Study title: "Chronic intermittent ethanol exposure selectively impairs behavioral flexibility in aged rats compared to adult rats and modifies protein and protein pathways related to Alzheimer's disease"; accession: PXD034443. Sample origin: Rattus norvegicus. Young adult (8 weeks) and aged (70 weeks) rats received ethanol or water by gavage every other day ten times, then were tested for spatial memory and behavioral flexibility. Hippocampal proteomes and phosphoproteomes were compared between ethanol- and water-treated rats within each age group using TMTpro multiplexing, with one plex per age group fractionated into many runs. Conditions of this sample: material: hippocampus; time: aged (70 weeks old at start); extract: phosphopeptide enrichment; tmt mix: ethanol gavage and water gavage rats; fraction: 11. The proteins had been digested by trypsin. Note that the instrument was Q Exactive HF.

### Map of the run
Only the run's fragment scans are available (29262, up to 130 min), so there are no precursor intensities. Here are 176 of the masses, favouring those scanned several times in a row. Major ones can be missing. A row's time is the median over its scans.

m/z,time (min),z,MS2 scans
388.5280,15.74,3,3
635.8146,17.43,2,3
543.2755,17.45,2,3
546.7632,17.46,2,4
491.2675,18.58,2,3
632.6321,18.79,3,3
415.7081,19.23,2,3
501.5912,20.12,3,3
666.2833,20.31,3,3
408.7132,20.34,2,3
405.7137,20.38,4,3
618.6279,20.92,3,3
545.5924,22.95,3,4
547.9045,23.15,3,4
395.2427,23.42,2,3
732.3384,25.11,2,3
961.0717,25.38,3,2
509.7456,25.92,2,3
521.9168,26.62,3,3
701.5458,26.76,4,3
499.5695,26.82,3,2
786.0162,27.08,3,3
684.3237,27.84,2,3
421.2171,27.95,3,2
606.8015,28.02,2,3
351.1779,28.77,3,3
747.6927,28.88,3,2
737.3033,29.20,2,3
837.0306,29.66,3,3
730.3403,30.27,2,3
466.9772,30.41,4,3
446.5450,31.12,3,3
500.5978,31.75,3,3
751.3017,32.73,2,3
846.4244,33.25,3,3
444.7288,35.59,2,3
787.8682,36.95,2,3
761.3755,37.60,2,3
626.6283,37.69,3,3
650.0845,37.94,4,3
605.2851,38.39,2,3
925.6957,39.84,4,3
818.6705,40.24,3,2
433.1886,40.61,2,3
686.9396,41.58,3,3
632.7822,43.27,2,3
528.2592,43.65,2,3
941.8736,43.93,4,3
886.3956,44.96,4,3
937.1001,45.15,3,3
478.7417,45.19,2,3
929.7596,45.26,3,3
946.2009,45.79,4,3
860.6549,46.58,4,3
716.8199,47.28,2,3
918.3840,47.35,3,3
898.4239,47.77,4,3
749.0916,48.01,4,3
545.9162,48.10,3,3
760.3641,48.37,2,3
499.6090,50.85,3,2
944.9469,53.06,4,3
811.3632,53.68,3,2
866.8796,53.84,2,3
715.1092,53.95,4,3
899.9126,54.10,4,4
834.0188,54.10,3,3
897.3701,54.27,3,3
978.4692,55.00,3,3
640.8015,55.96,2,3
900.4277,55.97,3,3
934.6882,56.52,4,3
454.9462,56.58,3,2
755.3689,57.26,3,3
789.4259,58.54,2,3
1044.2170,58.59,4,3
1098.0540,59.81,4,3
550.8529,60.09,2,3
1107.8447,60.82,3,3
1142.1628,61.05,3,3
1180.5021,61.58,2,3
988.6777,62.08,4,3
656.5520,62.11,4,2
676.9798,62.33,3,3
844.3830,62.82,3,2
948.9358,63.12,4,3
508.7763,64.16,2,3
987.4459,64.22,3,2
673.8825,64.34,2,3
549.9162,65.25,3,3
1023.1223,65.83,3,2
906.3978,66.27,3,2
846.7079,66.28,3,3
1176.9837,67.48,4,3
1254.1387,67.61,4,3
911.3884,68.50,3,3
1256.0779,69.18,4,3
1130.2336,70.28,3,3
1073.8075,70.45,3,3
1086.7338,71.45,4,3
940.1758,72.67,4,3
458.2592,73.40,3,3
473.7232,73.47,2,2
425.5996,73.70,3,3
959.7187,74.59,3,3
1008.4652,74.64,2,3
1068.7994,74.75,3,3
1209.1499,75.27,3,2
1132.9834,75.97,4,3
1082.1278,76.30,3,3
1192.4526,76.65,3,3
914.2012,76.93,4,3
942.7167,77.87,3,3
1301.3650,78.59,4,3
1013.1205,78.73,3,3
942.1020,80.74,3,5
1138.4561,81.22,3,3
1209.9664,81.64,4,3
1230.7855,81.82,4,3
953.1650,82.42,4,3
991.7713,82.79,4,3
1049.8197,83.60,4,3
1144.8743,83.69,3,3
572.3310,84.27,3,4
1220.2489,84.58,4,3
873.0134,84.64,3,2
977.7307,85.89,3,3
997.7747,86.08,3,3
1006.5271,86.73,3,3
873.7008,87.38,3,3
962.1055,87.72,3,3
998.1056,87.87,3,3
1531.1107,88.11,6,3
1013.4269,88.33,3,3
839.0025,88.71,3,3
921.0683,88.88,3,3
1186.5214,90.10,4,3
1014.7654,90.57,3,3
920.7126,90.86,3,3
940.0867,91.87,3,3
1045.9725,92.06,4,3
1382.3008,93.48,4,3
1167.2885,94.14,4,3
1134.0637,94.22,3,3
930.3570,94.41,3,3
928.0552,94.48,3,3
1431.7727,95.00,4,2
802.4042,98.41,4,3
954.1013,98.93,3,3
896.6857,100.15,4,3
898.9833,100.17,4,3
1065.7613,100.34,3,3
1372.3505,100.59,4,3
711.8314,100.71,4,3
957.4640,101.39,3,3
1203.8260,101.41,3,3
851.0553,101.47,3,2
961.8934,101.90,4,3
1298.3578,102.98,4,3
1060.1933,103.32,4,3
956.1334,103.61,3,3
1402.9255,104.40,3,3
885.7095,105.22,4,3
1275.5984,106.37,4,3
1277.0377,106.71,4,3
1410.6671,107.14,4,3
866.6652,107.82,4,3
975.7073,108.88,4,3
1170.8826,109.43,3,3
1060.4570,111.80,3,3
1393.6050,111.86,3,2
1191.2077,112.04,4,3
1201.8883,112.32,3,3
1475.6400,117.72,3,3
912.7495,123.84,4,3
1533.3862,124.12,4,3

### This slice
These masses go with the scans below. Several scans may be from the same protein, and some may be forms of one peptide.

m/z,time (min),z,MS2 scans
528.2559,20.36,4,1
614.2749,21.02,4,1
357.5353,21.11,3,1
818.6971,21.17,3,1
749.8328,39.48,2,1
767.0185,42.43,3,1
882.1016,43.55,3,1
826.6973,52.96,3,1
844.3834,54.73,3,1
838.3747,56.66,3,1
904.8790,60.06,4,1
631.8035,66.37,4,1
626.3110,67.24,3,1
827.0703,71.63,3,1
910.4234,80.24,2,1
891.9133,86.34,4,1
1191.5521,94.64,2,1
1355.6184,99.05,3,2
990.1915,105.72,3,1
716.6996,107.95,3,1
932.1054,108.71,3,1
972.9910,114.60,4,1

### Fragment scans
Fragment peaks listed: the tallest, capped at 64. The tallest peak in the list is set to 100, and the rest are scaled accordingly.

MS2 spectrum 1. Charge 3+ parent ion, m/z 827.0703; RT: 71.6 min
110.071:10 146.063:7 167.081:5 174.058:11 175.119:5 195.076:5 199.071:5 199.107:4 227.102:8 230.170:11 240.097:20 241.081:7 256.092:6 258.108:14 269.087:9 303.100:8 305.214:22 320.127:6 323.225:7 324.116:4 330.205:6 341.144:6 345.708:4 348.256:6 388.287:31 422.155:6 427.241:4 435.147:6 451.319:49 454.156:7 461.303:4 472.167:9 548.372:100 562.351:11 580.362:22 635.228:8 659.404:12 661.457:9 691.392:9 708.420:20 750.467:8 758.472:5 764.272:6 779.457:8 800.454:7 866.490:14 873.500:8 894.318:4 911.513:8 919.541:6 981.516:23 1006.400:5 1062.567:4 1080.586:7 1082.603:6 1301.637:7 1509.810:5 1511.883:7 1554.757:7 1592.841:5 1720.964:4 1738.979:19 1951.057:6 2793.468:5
Peak identities: 146.06 [a1] | 174.06 [b1] | 303.10 [b2] | 305.21 [intact tag] | 345.71 [y3-H2O²⁺] | 451.32 [y1] | 562.35 [y2-H2O] | 580.36 [y2] | 659.40 [int. PEK(+304.21)] | 691.39 [y3-NH3] | 708.42 [y3] | 758.47 [int. PEK(+304.21)V] | 779.46 [y4] | 866.49 [y5] | 873.50 [int. PEK(+304.21)VD] | 911.51 [y11-H3PO4²⁺] | 981.52 [y6] | 1062.57 [y7-H2O] | 1080.59 [y7] | 1301.64 [b8-H3PO4] | 1720.96 [y10-H2O] | 1738.98 [y10] | 1951.06 [y12-H3PO4]
Likeliest peptide: (+42.01)-MEQET(+79.97)PEK(+304.21)VDSAQEK(+304.21)
Confidence: 0.99
Source protein: Jouberin (Ahi1, Q6DTM3)

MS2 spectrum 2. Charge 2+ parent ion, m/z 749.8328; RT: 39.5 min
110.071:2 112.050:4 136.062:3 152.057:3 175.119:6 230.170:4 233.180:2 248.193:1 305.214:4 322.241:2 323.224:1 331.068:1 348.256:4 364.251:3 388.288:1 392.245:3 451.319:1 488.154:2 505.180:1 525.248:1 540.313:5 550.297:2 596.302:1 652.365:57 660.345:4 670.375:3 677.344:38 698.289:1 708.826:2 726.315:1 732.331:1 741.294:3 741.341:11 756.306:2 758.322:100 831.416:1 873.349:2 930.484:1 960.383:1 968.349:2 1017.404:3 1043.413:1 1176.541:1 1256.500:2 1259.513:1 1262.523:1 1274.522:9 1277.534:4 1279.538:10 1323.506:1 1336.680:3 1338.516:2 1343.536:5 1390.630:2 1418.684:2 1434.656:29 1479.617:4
Peak identities: 175.12 [y1] | 305.21 [intact tag] | 364.25 [a1] | 392.25 [b1] | 488.15 [y3-NH3] | 505.18 [y3] | 677.34 [b4-CH4SO] | 741.29 [y6-NH3] | 741.34 [b4] | 758.32 [y6] | 831.42 [b6-CH4SO] | 873.35 [y7] | 930.48 [b7-CH4SO] | 960.38 [y8] | 1043.41 [y9-CH4SO]
Likeliest peptide: (+304.21)-SM(+15.99)SDPGVSY(+79.97)R
Confidence: 0.70
Other candidates: (+304.21)-SM(+15.99)SDPGVS(+79.97)YR (0.30)
Localization is not certain.
Source protein: Pyruvate dehydrogenase E1 component subunit alpha, somatic form, mitochondrial (Pdha1, P26284)

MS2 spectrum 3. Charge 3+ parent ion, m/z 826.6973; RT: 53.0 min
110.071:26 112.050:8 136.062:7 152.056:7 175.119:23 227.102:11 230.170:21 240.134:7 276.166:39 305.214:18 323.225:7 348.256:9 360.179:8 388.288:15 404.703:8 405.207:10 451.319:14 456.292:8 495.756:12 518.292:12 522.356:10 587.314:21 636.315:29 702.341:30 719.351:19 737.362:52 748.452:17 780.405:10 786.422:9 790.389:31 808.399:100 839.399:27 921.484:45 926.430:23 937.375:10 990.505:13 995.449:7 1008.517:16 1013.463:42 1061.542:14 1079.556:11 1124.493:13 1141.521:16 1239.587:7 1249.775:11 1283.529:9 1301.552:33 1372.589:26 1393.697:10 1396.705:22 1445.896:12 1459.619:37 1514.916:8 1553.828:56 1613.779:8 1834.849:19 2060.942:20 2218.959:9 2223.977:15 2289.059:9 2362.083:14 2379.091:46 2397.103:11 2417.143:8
Peak identities: 110.07 [immonium H] | 175.12 [y1] | 276.17 [y2] | 305.21 [intact tag] | 405.21 [y3] | 518.29 [y4] | 587.31 [y5-H3PO4] | 636.32 [b3] | 702.34 [y6-H3PO4] | 719.35 [b4-H2O] | 737.36 [b4] | 780.41 [a5] | 790.39 [b5-H2O] | 808.40 [b5] | 839.40 [y7-H3PO4] | 921.48 [b6] | 926.43 [y8-H3PO4] | 937.38 [y7] | 990.51 [b7-H2O] | 1008.52 [b7] | 1013.46 [y9-H3PO4] | 1061.54 [b8-H2O] | 1079.56 [b8] | 1141.52 [y10-H3PO4] | 1239.59 [b9] | 1301.55 [y11-H3PO4] | 1372.59 [y12-H3PO4] | 1459.62 [y13-H3PO4]
Likeliest peptide: (+304.21)-SEDTALSAC(+57.02)QSSHDS(+79.97)LETR
Confidence: 0.99
Source protein: Similar to sphingosine kinase type 1-interacting protein (Predicted) (Sphkap, A6JWC2)

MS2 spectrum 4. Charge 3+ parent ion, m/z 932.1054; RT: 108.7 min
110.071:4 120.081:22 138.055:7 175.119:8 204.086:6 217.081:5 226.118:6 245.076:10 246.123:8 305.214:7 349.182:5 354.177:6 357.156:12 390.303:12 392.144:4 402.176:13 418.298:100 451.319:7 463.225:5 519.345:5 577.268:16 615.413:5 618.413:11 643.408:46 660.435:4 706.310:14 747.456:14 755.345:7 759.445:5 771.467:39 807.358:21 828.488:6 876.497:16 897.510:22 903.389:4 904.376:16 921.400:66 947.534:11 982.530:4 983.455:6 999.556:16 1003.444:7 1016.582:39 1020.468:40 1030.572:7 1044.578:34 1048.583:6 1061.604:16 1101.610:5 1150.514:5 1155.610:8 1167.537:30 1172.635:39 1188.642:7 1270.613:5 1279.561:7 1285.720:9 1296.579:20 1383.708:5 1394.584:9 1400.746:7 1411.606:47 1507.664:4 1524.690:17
Peak identities: 120.08 [immonium F] | 175.12 [y1] | 217.08 [int. DE-CO] | 226.12 [int. PQ] | 245.08 [int. DE] | 305.21 [intact tag] | 349.18 [y3] | 354.18 [int. PQQ] | 390.30 [a1] | 392.14 [int. DEF] | 418.30 [b1] | 463.23 [y4] | 577.27 [y5] | 615.41 [a3] | 643.41 [b3] | 706.31 [y6] | 771.47 [b4] | 807.36 [y7] | 828.49 [b5] | 897.51 [b6-H3PO4] | 903.39 [y8-H2O] | 904.38 [y8-NH3] | 921.40 [y8] | 1003.44 [y9-NH3] | 1020.47 [y9] | 1044.58 [b7-H3PO4] | 1150.51 [y10-NH3] | 1167.54 [y10] | 1172.64 [b8-H3PO4] | 1270.61 [b8] | 1279.56 [y11-NH3] | 1285.72 [b9-H3PO4] | 1296.58 [y11] | 1383.71 [b9] | 1394.58 [y12-NH3] | 1400.75 [b10-H3PO4] | 1411.61 [y12] | 1507.66 [y13-NH3] | 1524.69 [y13]
Likeliest peptide: (+304.21)-LPQQGS(+79.97)FQIDEFVNTENNSSR
Confidence: 0.99
Source protein: Jouberin (Ahi1, Q6DTM3)

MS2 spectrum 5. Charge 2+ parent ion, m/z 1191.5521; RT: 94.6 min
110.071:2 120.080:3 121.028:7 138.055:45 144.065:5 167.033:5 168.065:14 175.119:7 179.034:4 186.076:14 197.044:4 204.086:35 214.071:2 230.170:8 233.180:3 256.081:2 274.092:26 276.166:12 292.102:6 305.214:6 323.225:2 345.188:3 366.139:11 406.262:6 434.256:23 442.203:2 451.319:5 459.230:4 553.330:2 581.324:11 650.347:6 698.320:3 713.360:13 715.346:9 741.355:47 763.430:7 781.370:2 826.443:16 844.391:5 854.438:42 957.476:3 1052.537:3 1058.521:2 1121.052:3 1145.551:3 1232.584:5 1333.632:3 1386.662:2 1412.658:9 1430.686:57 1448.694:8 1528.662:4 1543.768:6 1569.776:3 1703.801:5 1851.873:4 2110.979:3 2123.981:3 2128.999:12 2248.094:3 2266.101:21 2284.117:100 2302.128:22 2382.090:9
Peak identities: 120.08 [immonium F] | 175.12 [y1] | 276.17 [y2] | 305.21 [intact tag] | 345.19 [y3-H3PO4] | 406.26 [a1] | 434.26 [b1] | 459.23 [y4-H3PO4] | 553.33 [a2] | 581.32 [b2] | 713.36 [a3] | 715.35 [y6-H3PO4] | 741.36 [b3] | 826.44 [a4] | 844.39 [y7-H3PO4] | 854.44 [b4] | 957.48 [y8-H3PO4] | 1052.54 [b6] | 1058.52 [y9-H3PO4] | 1145.55 [y10-H3PO4] | 1232.58 [y11-H3PO4] | 1333.63 [y12-H3PO4] | 1430.69 [y13-H3PO4] | 1528.66 [y13] | 1543.77 [y14-H3PO4] | 1569.78 [b11] | 1703.80 [y15-H3PO4] | 2382.09 [p]
Likeliest peptide: (+304.21)-EFC(+57.02)IPTSSTIEQQNS(+79.97)TR
Confidence: 0.98
Source protein: Mu-type opioid receptor (Oprm1, P33535)

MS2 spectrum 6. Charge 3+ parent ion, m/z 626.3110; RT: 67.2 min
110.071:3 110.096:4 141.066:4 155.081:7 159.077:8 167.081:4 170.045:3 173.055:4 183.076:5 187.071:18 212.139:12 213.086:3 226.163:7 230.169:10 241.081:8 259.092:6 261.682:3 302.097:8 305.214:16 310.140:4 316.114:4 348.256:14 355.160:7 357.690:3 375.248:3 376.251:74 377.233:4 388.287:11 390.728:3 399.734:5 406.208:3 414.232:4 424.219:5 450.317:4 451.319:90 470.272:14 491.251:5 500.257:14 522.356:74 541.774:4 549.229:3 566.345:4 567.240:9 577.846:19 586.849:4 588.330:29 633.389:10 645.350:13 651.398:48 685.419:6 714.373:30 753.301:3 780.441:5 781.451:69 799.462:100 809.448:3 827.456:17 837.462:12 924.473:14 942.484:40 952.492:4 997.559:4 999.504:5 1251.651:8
Peak identities: 159.08 [int. GE-CO] | 173.06 [int. DG] | 187.07 [int. GE] | 213.09 [int. PD] | 226.16 [y1²⁺] | 241.08 [int. EE-H2O] | 259.09 [int. EE] | 261.68 [y2²⁺] | 302.10 [int. DGE] | 305.21 [intact tag] | 316.11 [int. GEE] | 348.26 [a1] | 376.25 [b1] | 390.73 [y4²⁺] | 451.32 [y1] | 522.36 [y2] | 588.33 [b3] | 633.39 [y3-H2O] | 645.35 [b4] | 651.40 [y3] | 714.37 [b5-H3PO4] | 780.44 [y4] | 827.46 [b6-H3PO4] | 837.46 [y5] | 942.48 [b7-H3PO4] | 952.49 [y6] | 999.50 [b8-H3PO4]
Likeliest peptide: (+304.21)-APDGS(+79.97)LDGEEAK(+304.21)
Confidence: 0.99
Source protein: Chloride intracellular channel protein 6 (Clic6, Q811Q2)

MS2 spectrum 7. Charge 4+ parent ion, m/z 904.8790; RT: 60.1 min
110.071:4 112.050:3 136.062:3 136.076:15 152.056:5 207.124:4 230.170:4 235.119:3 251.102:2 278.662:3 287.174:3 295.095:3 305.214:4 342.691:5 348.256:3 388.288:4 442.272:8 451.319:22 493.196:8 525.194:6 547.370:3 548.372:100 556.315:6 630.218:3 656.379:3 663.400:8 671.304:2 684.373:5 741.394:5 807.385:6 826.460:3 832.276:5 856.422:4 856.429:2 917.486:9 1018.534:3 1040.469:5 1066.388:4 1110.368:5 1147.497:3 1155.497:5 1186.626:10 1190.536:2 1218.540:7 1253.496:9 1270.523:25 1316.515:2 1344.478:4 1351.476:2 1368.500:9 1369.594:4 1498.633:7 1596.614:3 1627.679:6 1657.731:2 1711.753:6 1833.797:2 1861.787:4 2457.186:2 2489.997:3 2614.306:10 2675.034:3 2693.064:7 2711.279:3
Peak identities: 110.07 [immonium H] | 136.08 [immonium Y] | 207.12 [int. PH-CO] | 235.12 [int. PH] | 278.66 [b2²⁺] | 305.21 [intact tag] | 342.69 [b3²⁺] | 442.27 [b1] | 451.32 [y1] | 548.37 [y2] | 556.32 [b2] | 630.22 [int. PMDGND] | 656.38 [a3] | 663.40 [y3] | 684.37 [b3] | 741.39 [b4] | 826.46 [y4] | 856.42 [b5] | 1040.47 [b7-H3PO4] | 1155.50 [b8-H3PO4] | 1270.52 [b9-H3PO4] | 1351.48 [b9-NH3] | 1368.50 [b9] | 1369.59 [b10-H3PO4] | 1498.63 [b11-H3PO4] | 1596.61 [b11] | 1627.68 [b12-H3PO4] | 1657.73 [y12] | 1861.79 [b14-H3PO4] | 2693.06 [b22-H3PO4]
Likeliest peptide: (+304.21)-HNQGDS(+79.97)DDDVEEPHPMDGNDSDYDPK(+304.21)
Confidence: 0.99
Source protein: Rcor3 protein (Rcor3, B5DFE7)

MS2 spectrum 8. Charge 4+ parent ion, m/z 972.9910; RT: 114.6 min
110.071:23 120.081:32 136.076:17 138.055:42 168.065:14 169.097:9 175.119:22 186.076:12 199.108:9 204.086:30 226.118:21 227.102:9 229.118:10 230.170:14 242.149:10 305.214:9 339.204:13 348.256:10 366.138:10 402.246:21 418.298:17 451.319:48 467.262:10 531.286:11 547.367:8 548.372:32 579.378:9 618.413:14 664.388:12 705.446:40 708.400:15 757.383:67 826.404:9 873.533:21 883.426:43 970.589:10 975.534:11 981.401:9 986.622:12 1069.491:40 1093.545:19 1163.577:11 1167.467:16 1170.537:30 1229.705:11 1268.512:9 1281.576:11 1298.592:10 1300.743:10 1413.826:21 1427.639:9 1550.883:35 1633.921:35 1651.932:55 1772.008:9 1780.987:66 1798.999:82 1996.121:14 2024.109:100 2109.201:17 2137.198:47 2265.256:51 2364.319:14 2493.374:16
Peak identities: 110.07 [immonium H] | 120.08 [immonium F] | 169.10 [int. PA] | 175.12 [y1] | 199.11 [int. PE-CO] | 226.12 [int. PQ] | 227.10 [int. PE] | 229.12 [int. VE] | 242.15 [int. LQ] | 305.21 [intact tag] | 339.20 [int. PQL] | 402.25 [y4] | 418.30 [b1] | 467.26 [int. PQLQ] | 531.29 [y5] | 618.41 [b3] | 705.45 [b4] | 757.38 [y7] | 826.40 [y8-H3PO4] | 873.53 [b6] | 883.43 [y9-H3PO4] | 981.40 [y9] | 986.62 [b7] | 1069.49 [y11-H3PO4] | 1167.47 [y11] | 1170.54 [y12-H3PO4] | 1229.71 [b9] | 1268.51 [y12] | 1298.59 [y13-H3PO4] | 1300.74 [b10] | 1413.83 [b11] | 1427.64 [y14-H3PO4] | 1550.88 [b12] | 1633.92 [b13-H2O] | 1651.93 [b13] | 1780.99 [b14-H2O] | 1799.00 [b14] | 1996.12 [a16] | 2024.11 [b16] | 2109.20 [a17] | 2137.20 [b17] | 2265.26 [b18] | 2364.32 [b19] | 2493.37 [b20]
Likeliest peptide: (+304.21)-LSLSPALQDALHTFPQLQVEQTGEGS(+79.97)PEEGAVR
Confidence: 0.99
Source protein: Proline rich 12 (Prr12, A0A0G2K5M6)

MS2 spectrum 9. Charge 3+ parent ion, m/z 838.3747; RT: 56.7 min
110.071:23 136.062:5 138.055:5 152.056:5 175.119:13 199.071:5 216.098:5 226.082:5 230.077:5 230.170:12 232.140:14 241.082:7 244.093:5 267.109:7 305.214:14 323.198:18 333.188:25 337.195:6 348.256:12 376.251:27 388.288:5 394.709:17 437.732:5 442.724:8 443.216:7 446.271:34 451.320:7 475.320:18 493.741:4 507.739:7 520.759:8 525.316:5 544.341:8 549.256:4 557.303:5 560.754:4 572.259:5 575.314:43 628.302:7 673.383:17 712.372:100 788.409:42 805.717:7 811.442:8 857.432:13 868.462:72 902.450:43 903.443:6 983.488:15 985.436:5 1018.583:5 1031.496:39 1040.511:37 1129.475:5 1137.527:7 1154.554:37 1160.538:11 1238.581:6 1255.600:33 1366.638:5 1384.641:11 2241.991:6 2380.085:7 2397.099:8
Peak identities: 110.07 [immonium H] | 175.12 [y1] | 216.10 [int. TN] | 226.08 [int. NE-H2O] | 230.08 [int. DN] | 232.14 [y2] | 244.09 [int. NE] | 267.11 [int. HE] | 305.21 [intact tag] | 333.19 [y3] | 348.26 [a1] | 376.25 [b1] | 446.27 [y4] | 475.32 [b2] | 520.76 [y10²⁺] | 544.34 [b3-H3PO4] | 557.30 [y5-H2O] | 575.31 [y5] | 628.30 [y12²⁺] | 673.38 [b4-H3PO4] | 712.37 [y6] | 788.41 [b5-H3PO4] | 805.72 [p-H3PO4³⁺] | 811.44 [y7] | 868.46 [y8] | 902.45 [b6-H3PO4] | 983.49 [y9] | 985.44 [b16-H3PO4²⁺] | 1031.50 [b7-H3PO4] | 1040.51 [y10] | 1129.48 [b7] | 1137.53 [y11-NH3] | 1154.55 [y11] | 1160.54 [b8-H3PO4] | 1238.58 [y12-NH3] | 1255.60 [y12] | 1366.64 [y13-H2O] | 1384.64 [y13]
Likeliest peptide: (+304.21)-AVS(+79.97)EDNEETNGDGVHEITGR
Confidence: 0.99
Source protein: Jouberin (Ahi1, Q6DTM3)

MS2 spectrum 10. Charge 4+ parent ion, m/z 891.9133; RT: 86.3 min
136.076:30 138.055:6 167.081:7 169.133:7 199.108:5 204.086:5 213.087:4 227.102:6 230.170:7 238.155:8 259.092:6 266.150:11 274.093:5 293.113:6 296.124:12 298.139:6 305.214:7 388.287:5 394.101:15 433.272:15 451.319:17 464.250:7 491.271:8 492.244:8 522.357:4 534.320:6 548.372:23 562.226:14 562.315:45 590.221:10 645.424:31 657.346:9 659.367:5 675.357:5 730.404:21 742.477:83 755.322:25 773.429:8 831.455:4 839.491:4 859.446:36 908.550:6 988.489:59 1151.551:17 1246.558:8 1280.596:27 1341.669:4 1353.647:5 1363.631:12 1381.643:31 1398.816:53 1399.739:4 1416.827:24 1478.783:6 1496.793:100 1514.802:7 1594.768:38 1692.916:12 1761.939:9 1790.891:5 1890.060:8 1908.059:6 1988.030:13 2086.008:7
Peak identities: 136.08 [immonium Y] | 199.11 [int. TP] | 227.10 [int. EP] | 259.09 [int. EE] | 266.15 [int. PPA] | 293.11 [int. EY] | 298.14 [int. EPA] | 305.21 [intact tag] | 394.10 [int. PES(+79.97)] | 433.27 [b1] | 451.32 [y1] | 534.32 [a2] | 548.37 [y2] | 562.32 [b2] | 590.22 [int. PES(+79.97)PV] | 645.42 [y3] | 659.37 [b3] | 730.40 [b4] | 742.48 [y4] | 831.46 [a5] | 859.45 [b5] | 908.55 [y6-H3PO4] | 988.49 [b6] | 1151.55 [b7] | 1280.60 [b8] | 1353.65 [a9] | 1363.63 [b9-H2O] | 1381.64 [b9] | 1399.74 [y10-H3PO4] | 1496.79 [y11-H3PO4] | 1594.77 [y11] | 1692.92 [y13-H3PO4] | 1790.89 [y13] | 2086.01 [y16-H3PO4]
Likeliest peptide: (+304.21)-QEPAEEYETPES(+79.97)PVPPARS(+79.97)PS(+79.97)PPPK(+304.21)
Confidence: 0.95
Source protein: Atrophin-1 (Atn1, P54258)

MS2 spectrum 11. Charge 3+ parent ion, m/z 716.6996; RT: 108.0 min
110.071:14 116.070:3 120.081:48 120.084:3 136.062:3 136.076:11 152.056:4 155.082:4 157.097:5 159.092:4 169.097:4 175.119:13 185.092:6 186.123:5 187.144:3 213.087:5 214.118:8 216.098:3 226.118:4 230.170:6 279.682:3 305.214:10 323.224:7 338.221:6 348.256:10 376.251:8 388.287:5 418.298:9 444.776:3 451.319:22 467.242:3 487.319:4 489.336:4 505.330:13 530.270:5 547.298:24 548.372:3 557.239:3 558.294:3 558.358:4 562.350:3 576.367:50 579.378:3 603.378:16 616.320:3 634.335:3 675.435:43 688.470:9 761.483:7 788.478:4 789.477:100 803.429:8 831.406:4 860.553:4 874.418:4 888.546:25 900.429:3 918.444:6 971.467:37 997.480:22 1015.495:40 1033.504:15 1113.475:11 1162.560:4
Peak identities: 120.08 [immonium F] | 157.10 [int. PS-CO] | 175.12 [y1] | 185.09 [int. PS] | 186.12 [int. VN-CO] | 214.12 [int. VN] | 216.10 [int. NT] | 305.21 [intact tag] | 418.30 [b1] | 487.32 [b2-H2O] | 505.33 [b2] | 530.27 [y4-NH3] | 547.30 [y4] | 548.37 [a3] | 557.24 [y9²⁺] | 558.36 [b3-H2O] | 576.37 [b3] | 616.32 [y5-H3PO4] | 675.44 [b4] | 761.48 [a5] | 789.48 [b5] | 831.41 [y7-H3PO4] | 860.55 [a6] | 888.55 [b6] | 918.44 [y8-H3PO4] | 1015.50 [y9-H3PO4] | 1113.48 [y9] | 1162.56 [y10-H3PO4]
Likeliest peptide: (+304.21)-ISAVNVFPSNTS(+79.97)PFQR
Confidence: 0.65
Other candidates: (+304.21)-ISAVNVFPSNT(+79.97)SPFQR (0.25); (+304.21)-ISAVNVFPS(+79.97)NTSPFQR (0.05)
Localization is not certain.
Source protein: WD repeat and FYVE domain-containing protein 3 (Wdfy3, A0A8I6A7K7)

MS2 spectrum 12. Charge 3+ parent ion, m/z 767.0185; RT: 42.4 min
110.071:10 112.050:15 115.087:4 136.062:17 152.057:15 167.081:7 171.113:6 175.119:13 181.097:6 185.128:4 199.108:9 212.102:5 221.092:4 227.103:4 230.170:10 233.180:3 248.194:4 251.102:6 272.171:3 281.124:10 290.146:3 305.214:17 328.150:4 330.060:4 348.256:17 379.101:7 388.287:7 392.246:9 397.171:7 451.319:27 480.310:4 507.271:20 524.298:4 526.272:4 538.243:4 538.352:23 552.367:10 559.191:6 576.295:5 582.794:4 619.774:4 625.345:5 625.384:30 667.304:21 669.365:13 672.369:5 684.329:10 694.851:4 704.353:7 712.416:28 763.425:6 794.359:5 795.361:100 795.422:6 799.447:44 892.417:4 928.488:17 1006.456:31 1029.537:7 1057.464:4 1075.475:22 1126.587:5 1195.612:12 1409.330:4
Peak identities: 171.11 [int. PT-CO] | 181.10 [int. PT-H2O] | 199.11 [int. PT] | 212.10 [int. PN] | 305.21 [intact tag] | 328.15 [int. PTE] | 379.10 [int. PNS(+79.97)] | 392.25 [b1] | 451.32 [y1] | 507.27 [b2] | 538.35 [y2] | 625.38 [y3] | 667.30 [b3] | 712.42 [y4] | 795.36 [b4] | 799.45 [y5] | 892.42 [b5] | 928.49 [y6] | 1006.46 [b6] | 1029.54 [y7] | 1075.48 [b7-H3PO4] | 1126.59 [y8] | 1195.61 [y9-H3PO4]
Likeliest peptide: (+304.21)-SDC(+57.02)QPNS(+79.97)PTESSSSK(+304.21)
Confidence: 0.99
Source protein: B-cell CLL/lymphoma 6 (Bcl6, F7FPB9)

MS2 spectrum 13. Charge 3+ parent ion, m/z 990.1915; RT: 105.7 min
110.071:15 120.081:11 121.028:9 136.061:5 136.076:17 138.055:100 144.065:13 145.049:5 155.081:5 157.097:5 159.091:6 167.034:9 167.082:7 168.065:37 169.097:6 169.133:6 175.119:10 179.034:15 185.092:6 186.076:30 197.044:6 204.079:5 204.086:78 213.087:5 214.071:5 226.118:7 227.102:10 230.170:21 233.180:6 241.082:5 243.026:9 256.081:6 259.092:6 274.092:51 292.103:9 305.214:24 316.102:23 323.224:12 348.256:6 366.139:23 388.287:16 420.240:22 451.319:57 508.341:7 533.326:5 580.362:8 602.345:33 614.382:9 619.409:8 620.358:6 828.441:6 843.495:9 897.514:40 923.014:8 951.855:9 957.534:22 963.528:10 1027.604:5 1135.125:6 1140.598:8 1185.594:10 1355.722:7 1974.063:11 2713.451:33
Peak identities: 136.08 [immonium Y] | 159.09 [immonium W] | 305.21 [intact tag] | 420.24 [b1] | 451.32 [y1] | 533.33 [b2] | 602.35 [b3-H3PO4] | 614.38 [y2] | 828.44 [b5-H3PO4] | 843.50 [y8²⁺] | 897.51 [y4] | 923.01 [b11-H3PO4²⁺] | 1135.13 [y13²⁺] | 1140.60 [y6] | 1185.59 [b8-H3PO4] | 1974.06 [b12-H3PO4]
Likeliest peptide: (+304.21)-DIS(+79.97)PEEIDLK(+304.21)NEPWYK(+304.21)
Confidence: 0.99
Source protein: Sorbin and SH3 domain containing 1 (Sorbs1, A0ABK0LDC1)

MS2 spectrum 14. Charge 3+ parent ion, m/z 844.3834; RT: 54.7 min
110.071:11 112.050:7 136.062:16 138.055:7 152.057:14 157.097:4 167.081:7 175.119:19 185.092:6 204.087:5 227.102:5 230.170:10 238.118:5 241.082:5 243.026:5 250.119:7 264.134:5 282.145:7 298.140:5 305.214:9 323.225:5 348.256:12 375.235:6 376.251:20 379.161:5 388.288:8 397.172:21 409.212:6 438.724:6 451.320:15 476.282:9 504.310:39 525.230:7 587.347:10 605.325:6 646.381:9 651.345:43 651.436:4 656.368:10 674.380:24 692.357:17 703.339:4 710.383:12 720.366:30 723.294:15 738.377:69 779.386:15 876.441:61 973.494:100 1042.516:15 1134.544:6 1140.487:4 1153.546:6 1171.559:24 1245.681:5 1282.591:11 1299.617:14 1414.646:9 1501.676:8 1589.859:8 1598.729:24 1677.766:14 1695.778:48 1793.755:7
Peak identities: 157.10 [int. SP-CO] | 167.08 [int. SP-H2O] | 175.12 [y1] | 185.09 [int. SP] | 264.13 [int. SPP-H2O] | 282.15 [int. SPP] | 305.21 [intact tag] | 348.26 [a1] | 375.24 [y3] | 376.25 [b1] | 397.17 [int. PPSD] | 438.72 [y8²⁺] | 476.28 [y4] | 504.31 [b2] | 525.23 [int. PPSDQ] | 587.35 [b3-CH4SO] | 605.33 [y5] | 651.35 [b3] | 674.38 [b4-CH4SO] | 692.36 [y6] | 710.38 [a4] | 720.37 [b4-H2O] | 738.38 [b4] | 779.39 [y7] | 876.44 [y8] | 973.49 [y9] | 1042.52 [y10-H3PO4] | 1134.54 [b8] | 1140.49 [y10] | 1171.56 [y11-H3PO4] | 1299.62 [y12-H3PO4] | 1414.65 [y13-H3PO4] | 1501.68 [y14-H3PO4] | 1598.73 [y15-H3PO4] | 1695.78 [y16-H3PO4] | 1793.76 [y16]
Likeliest peptide: (+304.21)-AQM(+15.99)SPPSDQES(+79.97)PPSSETSIR
Confidence: 0.99
Source protein: Chloride channel protein 2 (Clcn2, P35525)

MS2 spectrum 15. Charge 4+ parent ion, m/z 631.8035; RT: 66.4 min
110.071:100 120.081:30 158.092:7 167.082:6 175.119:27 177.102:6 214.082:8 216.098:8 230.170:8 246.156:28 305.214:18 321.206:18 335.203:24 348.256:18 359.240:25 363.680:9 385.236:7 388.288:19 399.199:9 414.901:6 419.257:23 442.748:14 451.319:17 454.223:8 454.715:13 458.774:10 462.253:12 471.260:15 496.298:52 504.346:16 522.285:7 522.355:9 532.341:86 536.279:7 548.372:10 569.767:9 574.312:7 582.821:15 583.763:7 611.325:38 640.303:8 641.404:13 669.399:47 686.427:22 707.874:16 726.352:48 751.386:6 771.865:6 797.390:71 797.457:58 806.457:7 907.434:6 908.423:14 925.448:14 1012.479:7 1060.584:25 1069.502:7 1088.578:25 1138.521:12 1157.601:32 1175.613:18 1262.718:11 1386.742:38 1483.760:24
Peak identities: 110.07 [immonium H] | 120.08 [immonium F] | 158.09 [y1-NH3] | 175.12 [y1] | 216.10 [int. QS] | 246.16 [y2] | 305.21 [intact tag] | 335.20 [b3²⁺] | 359.24 [y3] | 363.68 [y6²⁺] | 399.20 [y7²⁺] | 419.26 [b1] | 442.75 [b5²⁺] | 454.22 [y8-H2O²⁺] | 454.72 [y8-NH3²⁺] | 462.25 [b6-H2O²⁺] | 471.26 [b6²⁺] | 496.30 [y4] | 504.35 [a2] | 532.34 [b2] | 536.28 [b7-NH3²⁺] | 569.77 [y11-H3PO4²⁺] | 611.33 [y5] | 641.40 [a3] | 669.40 [b3] | 707.87 [b11-H3PO4²⁺] | 726.35 [y6] | 751.39 [b12-H3PO4²⁺] | 771.87 [y15-H3PO4²⁺] | 797.39 [y7] | 797.46 [b4] | 907.43 [y8-H2O] | 908.42 [y8-NH3] | 925.45 [y8] | 1012.48 [y9] | 1060.58 [a7] | 1069.50 [y10] | 1088.58 [b7] | 1138.52 [y11-H3PO4] | 1157.60 [b8-H2O] | 1175.61 [b8]
Likeliest peptide: (+304.21)-NLHQSGFSLS(+79.97)GSQADDHIAR
Confidence: 0.99
Source protein: Dihydropyrimidinase-related protein 4 (Dpysl4, Q62951)

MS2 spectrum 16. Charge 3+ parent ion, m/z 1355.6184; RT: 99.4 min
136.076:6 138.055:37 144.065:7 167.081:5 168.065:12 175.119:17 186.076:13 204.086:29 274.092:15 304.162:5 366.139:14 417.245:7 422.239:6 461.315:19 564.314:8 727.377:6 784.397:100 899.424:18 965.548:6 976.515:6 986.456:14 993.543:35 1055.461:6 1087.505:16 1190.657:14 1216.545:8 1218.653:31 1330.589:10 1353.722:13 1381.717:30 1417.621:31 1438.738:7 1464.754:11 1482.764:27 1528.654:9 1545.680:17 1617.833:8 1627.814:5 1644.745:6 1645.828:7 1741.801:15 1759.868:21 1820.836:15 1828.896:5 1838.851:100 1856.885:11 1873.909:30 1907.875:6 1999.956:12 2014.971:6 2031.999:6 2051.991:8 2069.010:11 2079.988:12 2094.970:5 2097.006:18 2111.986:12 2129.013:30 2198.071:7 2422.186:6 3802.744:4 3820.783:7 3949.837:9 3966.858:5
Peak identities: 136.08 [immonium Y] | 175.12 [y1] | 304.16 [y2] | 417.25 [y3] | 422.24 [int. PPVQ] | 461.32 [b1] | 564.31 [y4] | 727.38 [y5] | 784.40 [y6] | 899.42 [y7] | 965.55 [a6] | 976.52 [b6-NH3] | 986.46 [y8] | 993.54 [b6] | 1087.51 [y9] | 1190.66 [a8] | 1216.55 [y10] | 1218.65 [b8] | 1330.59 [y11] | 1353.72 [a9] | 1381.72 [b9] | 1464.75 [b10-H2O] | 1482.76 [b10] | 1617.83 [a11] | 1627.81 [b11-H2O] | 1645.83 [b11] | 1759.87 [b12] | 1820.84 [y16-H3PO4] | 1856.89 [b13-NH3] | 1873.91 [b13] | 1907.88 [y17-H3PO4] | 2129.01 [b15-H2O] | 2422.19 [b18-H2O]
Likeliest peptide: (+304.21)-RPYTGNPQYTYNNWSPPVQS(+79.97)NETSN(+0.98)GYFLER
Confidence: 0.90
Source protein: ubiquitinyl hydrolase 1 (Usp9x, A0A0G2K2C7)

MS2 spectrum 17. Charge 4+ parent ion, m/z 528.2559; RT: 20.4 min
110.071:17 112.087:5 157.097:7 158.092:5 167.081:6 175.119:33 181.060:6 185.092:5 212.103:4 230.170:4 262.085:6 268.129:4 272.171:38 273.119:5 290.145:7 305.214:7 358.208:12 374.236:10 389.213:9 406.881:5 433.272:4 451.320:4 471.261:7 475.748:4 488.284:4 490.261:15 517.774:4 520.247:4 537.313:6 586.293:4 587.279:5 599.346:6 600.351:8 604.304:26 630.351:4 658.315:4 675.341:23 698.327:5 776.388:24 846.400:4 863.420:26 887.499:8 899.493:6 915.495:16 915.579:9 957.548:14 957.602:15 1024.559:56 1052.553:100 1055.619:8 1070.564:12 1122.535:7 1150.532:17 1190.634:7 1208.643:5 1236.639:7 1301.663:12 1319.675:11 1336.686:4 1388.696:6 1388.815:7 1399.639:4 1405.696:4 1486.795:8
Peak identities: 110.07 [immonium H] | 112.09 [immonium R-NH3] | 157.10 [int. PS-CO] | 158.09 [y1-NH3] | 167.08 [int. PS-H2O] | 175.12 [y1] | 185.09 [int. PS] | 273.12 [y2-NH3] | 290.15 [y2] | 305.21 [intact tag] | 389.21 [y3] | 433.27 [b1] | 490.26 [y4] | 586.29 [y5-H2O] | 587.28 [y5-NH3] | 604.30 [y5] | 630.35 [b3-H3PO4] | 658.32 [y6-NH3] | 675.34 [y6] | 776.39 [y7] | 846.40 [y8-NH3] | 863.42 [y8] | 915.50 [b5-H3PO4] | 1052.55 [b6-H3PO4] | 1122.54 [a6] | 1150.53 [b6] | 1236.64 [b8-H3PO4]
Likeliest peptide: (+304.21)-QNT(+79.97)REHPSTANTVDR
Confidence: 0.99
Source protein: Mu-type opioid receptor (Oprm1, P33535)

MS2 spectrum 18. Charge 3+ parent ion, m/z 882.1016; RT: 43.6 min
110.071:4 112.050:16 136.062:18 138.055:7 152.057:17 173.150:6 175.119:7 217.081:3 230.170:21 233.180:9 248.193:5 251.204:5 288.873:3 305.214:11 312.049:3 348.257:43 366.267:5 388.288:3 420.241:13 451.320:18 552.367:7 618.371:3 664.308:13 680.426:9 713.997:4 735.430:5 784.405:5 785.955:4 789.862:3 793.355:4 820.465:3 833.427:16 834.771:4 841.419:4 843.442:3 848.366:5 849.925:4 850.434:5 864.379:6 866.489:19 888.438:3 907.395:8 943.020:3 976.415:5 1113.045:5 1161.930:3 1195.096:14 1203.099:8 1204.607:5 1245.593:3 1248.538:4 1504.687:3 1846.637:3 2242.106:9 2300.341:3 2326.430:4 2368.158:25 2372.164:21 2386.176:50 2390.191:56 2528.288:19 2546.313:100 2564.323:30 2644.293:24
Peak identities: 305.21 [intact tag] | 420.24 [b1] | 451.32 [y1] | 552.37 [y2] | 664.31 [b3] | 680.43 [y3] | 735.43 [y8²⁺] | 785.96 [y9²⁺] | 793.36 [b4] | 820.47 [y10-H3PO4²⁺] | 866.49 [y5] | 907.40 [b5] | 976.42 [b6-H3PO4] | 1248.54 [b9-H3PO4] | 2644.29 [p]
Likeliest peptide: (+304.21)-DEDENS(+79.97)TGNK(+304.21)GEQTK(+304.21)
Confidence: 0.98
Source protein: SWI/SNF related, matrix associated, actin dependent regulator of chromatin, subfamily c, member 2 (Smarcc2, D4A510)

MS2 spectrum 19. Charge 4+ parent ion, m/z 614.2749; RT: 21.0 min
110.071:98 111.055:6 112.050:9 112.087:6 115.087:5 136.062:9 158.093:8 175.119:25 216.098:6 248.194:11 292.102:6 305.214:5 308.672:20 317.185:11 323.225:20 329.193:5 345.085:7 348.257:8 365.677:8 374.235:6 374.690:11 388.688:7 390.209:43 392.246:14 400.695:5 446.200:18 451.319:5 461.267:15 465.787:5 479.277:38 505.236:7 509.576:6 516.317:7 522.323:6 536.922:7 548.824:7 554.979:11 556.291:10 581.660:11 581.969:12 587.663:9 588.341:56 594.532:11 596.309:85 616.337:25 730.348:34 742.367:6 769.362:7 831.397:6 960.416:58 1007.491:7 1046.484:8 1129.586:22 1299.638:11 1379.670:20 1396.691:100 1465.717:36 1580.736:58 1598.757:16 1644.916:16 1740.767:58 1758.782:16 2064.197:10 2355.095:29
Peak identities: 110.07 [immonium H] | 112.09 [immonium R-NH3] | 158.09 [y1-NH3] | 175.12 [y1] | 216.10 [int. SQ] | 305.21 [intact tag] | 308.67 [b3²⁺] | 365.68 [y6²⁺] | 388.69 [b4²⁺] | 390.21 [y3] | 392.25 [b1] | 446.20 [b5²⁺] | 461.27 [b2-H2O] | 479.28 [b2] | 505.24 [y4] | 588.34 [a3] | 616.34 [b3] | 730.35 [y6] | 831.40 [y7] | 960.42 [b6-H3PO4] | 1046.48 [y9] | 1299.64 [y11] | 1379.67 [y12-NH3] | 1396.69 [y12] | 1465.72 [y13-H3PO4] | 1580.74 [y14-H3PO4] | 1740.77 [y15-H3PO4]
Likeliest peptide: (+304.21)-SSHC(+57.02)DS(+79.97)PPRSQTPQDTNR
Confidence: 0.99
Source protein: BCL2 interacting protein 3 (Bnip3, Q9ET45)

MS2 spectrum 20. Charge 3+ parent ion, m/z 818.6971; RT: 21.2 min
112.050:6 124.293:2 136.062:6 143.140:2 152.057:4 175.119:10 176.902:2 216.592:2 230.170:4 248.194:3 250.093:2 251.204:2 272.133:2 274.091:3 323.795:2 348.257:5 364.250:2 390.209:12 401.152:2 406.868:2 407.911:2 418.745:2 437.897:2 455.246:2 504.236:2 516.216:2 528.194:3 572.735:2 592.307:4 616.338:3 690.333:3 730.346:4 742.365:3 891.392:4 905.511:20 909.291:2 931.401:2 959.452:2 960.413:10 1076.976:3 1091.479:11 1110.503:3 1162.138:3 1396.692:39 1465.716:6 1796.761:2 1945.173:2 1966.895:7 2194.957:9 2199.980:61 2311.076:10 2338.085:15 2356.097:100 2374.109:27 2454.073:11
Same neutral mass as scan 19, in a different charge state and at about the same time. Shared peaks include that scan's b3, y1, y3, y6 and y12.
Peak identities: 175.12 [y1] | 272.13 [y2-NH3] | 364.25 [a1] | 390.21 [y3] | 616.34 [b3] | 690.33 [y12-NH3²⁺] | 730.35 [y6] | 891.39 [b5] | 959.45 [y8] | 960.41 [b6-H3PO4] | 1396.69 [y12] | 1465.72 [y13-H3PO4] | 1966.90 [b15-H3PO4] | 2454.07 [p]
Likeliest peptide: (+304.21)-SSHC(+57.02)DS(+79.97)PPRSQTPQDTNR
Confidence: 0.85
Source protein: BCL2 interacting protein 3 (Bnip3, Q9ET45)

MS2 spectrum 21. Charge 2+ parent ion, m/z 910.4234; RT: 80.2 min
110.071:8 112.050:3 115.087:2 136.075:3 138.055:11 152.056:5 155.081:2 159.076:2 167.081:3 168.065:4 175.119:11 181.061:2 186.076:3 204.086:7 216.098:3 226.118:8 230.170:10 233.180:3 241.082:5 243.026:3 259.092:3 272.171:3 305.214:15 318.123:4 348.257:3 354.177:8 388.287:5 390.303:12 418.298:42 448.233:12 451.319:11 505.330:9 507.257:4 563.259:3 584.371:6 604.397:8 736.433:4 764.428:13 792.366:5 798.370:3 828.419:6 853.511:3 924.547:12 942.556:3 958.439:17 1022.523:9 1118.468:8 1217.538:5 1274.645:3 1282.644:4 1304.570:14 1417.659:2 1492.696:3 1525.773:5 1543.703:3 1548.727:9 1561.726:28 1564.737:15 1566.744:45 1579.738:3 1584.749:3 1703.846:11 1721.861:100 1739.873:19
Peak identities: 175.12 [y1] | 305.21 [intact tag] | 318.12 [y2-NH3] | 390.30 [a1] | 418.30 [b1] | 448.23 [y3] | 505.33 [b2] | 563.26 [y4] | 604.40 [b3] | 736.43 [a4] | 764.43 [b4] | 792.37 [y6] | 958.44 [y8-H3PO4] | 1118.47 [y9-H3PO4] | 1217.54 [y10-H3PO4] | 1274.65 [b9-H3PO4] | 1304.57 [y11-H3PO4]
Likeliest peptide: (+304.21)-LSVC(+57.02)PS(+79.97)TQDIC(+57.02)R
Confidence: 0.98
Source protein: Membrane associated ring-CH-type finger 1 (Marchf1, A0ABK0LC28)

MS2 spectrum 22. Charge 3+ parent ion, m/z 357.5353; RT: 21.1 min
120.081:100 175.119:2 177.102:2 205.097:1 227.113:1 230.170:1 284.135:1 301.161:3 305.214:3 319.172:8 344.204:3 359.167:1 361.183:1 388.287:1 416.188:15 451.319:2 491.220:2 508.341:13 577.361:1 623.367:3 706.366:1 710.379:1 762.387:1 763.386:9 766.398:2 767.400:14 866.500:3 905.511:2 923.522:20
Peak identities: 120.08 [immonium F] | 177.10 [int. GF-CO] | 205.10 [int. GF] | 301.16 [int. RSG] | 305.21 [intact tag] | 359.17 [b3] | 416.19 [b4] | 451.32 [y1] | 508.34 [y2]
Likeliest peptide: DRSGFGK(+304.21)
Confidence: 0.95
Source protein: RNA helicase (Ddx3y, A0A8I6A7A4)

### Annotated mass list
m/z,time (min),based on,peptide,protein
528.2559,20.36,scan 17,(+304.21)-QNT(+79.97)REHPSTANTVDR,Oprm1
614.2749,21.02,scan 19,(+304.21)-SSHC(+57.02)DS(+79.97)PPRSQTPQDTNR,Bnip3
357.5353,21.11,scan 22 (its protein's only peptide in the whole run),DRSGFGK(+304.21),Ddx3y (rests on one peptide)
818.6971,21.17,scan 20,(+304.21)-SSHC(+57.02)DS(+79.97)PPRSQTPQDTNR,Bnip3
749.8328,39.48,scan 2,(+304.21)-SM(+15.99)SDPGVSY(+79.97)R (site uncertain),Pdha1
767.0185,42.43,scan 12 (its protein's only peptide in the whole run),(+304.21)-SDC(+57.02)QPNS(+79.97)PTESSSSK(+304.21),Bcl6 (rests on one peptide)
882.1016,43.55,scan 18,(+304.21)-DEDENS(+79.97)TGNK(+304.21)GEQTK(+304.21),Smarcc2
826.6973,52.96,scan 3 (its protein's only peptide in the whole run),(+304.21)-SEDTALSAC(+57.02)QSSHDS(+79.97)LETR,Sphkap (rests on one peptide)
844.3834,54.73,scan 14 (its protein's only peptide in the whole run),(+304.21)-AQM(+15.99)SPPSDQES(+79.97)PPSSETSIR,Clcn2 (rests on one peptide)
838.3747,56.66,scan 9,(+304.21)-AVS(+79.97)EDNEETNGDGVHEITGR,Ahi1
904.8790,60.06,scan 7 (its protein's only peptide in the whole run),(+304.21)-HNQGDS(+79.97)DDDVEEPHPMDGNDSDYDPK(+304.21),Rcor3 (rests on one peptide)
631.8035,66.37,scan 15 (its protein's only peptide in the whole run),(+304.21)-NLHQSGFSLS(+79.97)GSQADDHIAR,Dpysl4 (rests on one peptide)
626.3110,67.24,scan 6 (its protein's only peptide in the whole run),(+304.21)-APDGS(+79.97)LDGEEAK(+304.21),Clic6 (rests on one peptide)
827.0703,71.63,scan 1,(+42.01)-MEQET(+79.97)PEK(+304.21)VDSAQEK(+304.21),Ahi1
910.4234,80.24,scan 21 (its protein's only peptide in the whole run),(+304.21)-LSVC(+57.02)PS(+79.97)TQDIC(+57.02)R,Marchf1 (rests on one peptide)
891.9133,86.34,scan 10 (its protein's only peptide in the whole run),(+304.21)-QEPAEEYETPES(+79.97)PVPPARS(+79.97)PS(+79.97)PPPK(+304.21),Atn1 (rests on one peptide)
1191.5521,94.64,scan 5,(+304.21)-EFC(+57.02)IPTSSTIEQQNS(+79.97)TR,Oprm1
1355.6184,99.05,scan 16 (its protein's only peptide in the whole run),(+304.21)-RPYTGNPQYTYNNWSPPVQS(+79.97)NETSN(+0.98)GYFLER,Usp9x (rests on one peptide)
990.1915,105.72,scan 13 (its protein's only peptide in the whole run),(+304.21)-DIS(+79.97)PEEIDLK(+304.21)NEPWYK(+304.21),Sorbs1 (rests on one peptide)
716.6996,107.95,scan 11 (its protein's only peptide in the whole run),(+304.21)-ISAVNVFPSNTS(+79.97)PFQR (site uncertain),Wdfy3 (rests on one peptide)
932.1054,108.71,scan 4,(+304.21)-LPQQGS(+79.97)FQIDEFVNTENNSSR,Ahi1
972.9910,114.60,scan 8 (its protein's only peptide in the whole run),(+304.21)-LSLSPALQDALHTFPQLQVEQTGEGS(+79.97)PEEGAVR,Prr12 (rests on one peptide)

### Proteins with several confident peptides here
- Scans 1, 4 and 9: 3 peptides of Jouberin (Ahi1, Q6DTM3). These scans cover residues 1-15, 161-180 and 806-826 of its 1047 residues.
- Scans 5 and 17: 2 peptides of Mu-type opioid receptor (Oprm1, P33535). These scans cover residues 349-365 and 368-382 of its 398 residues.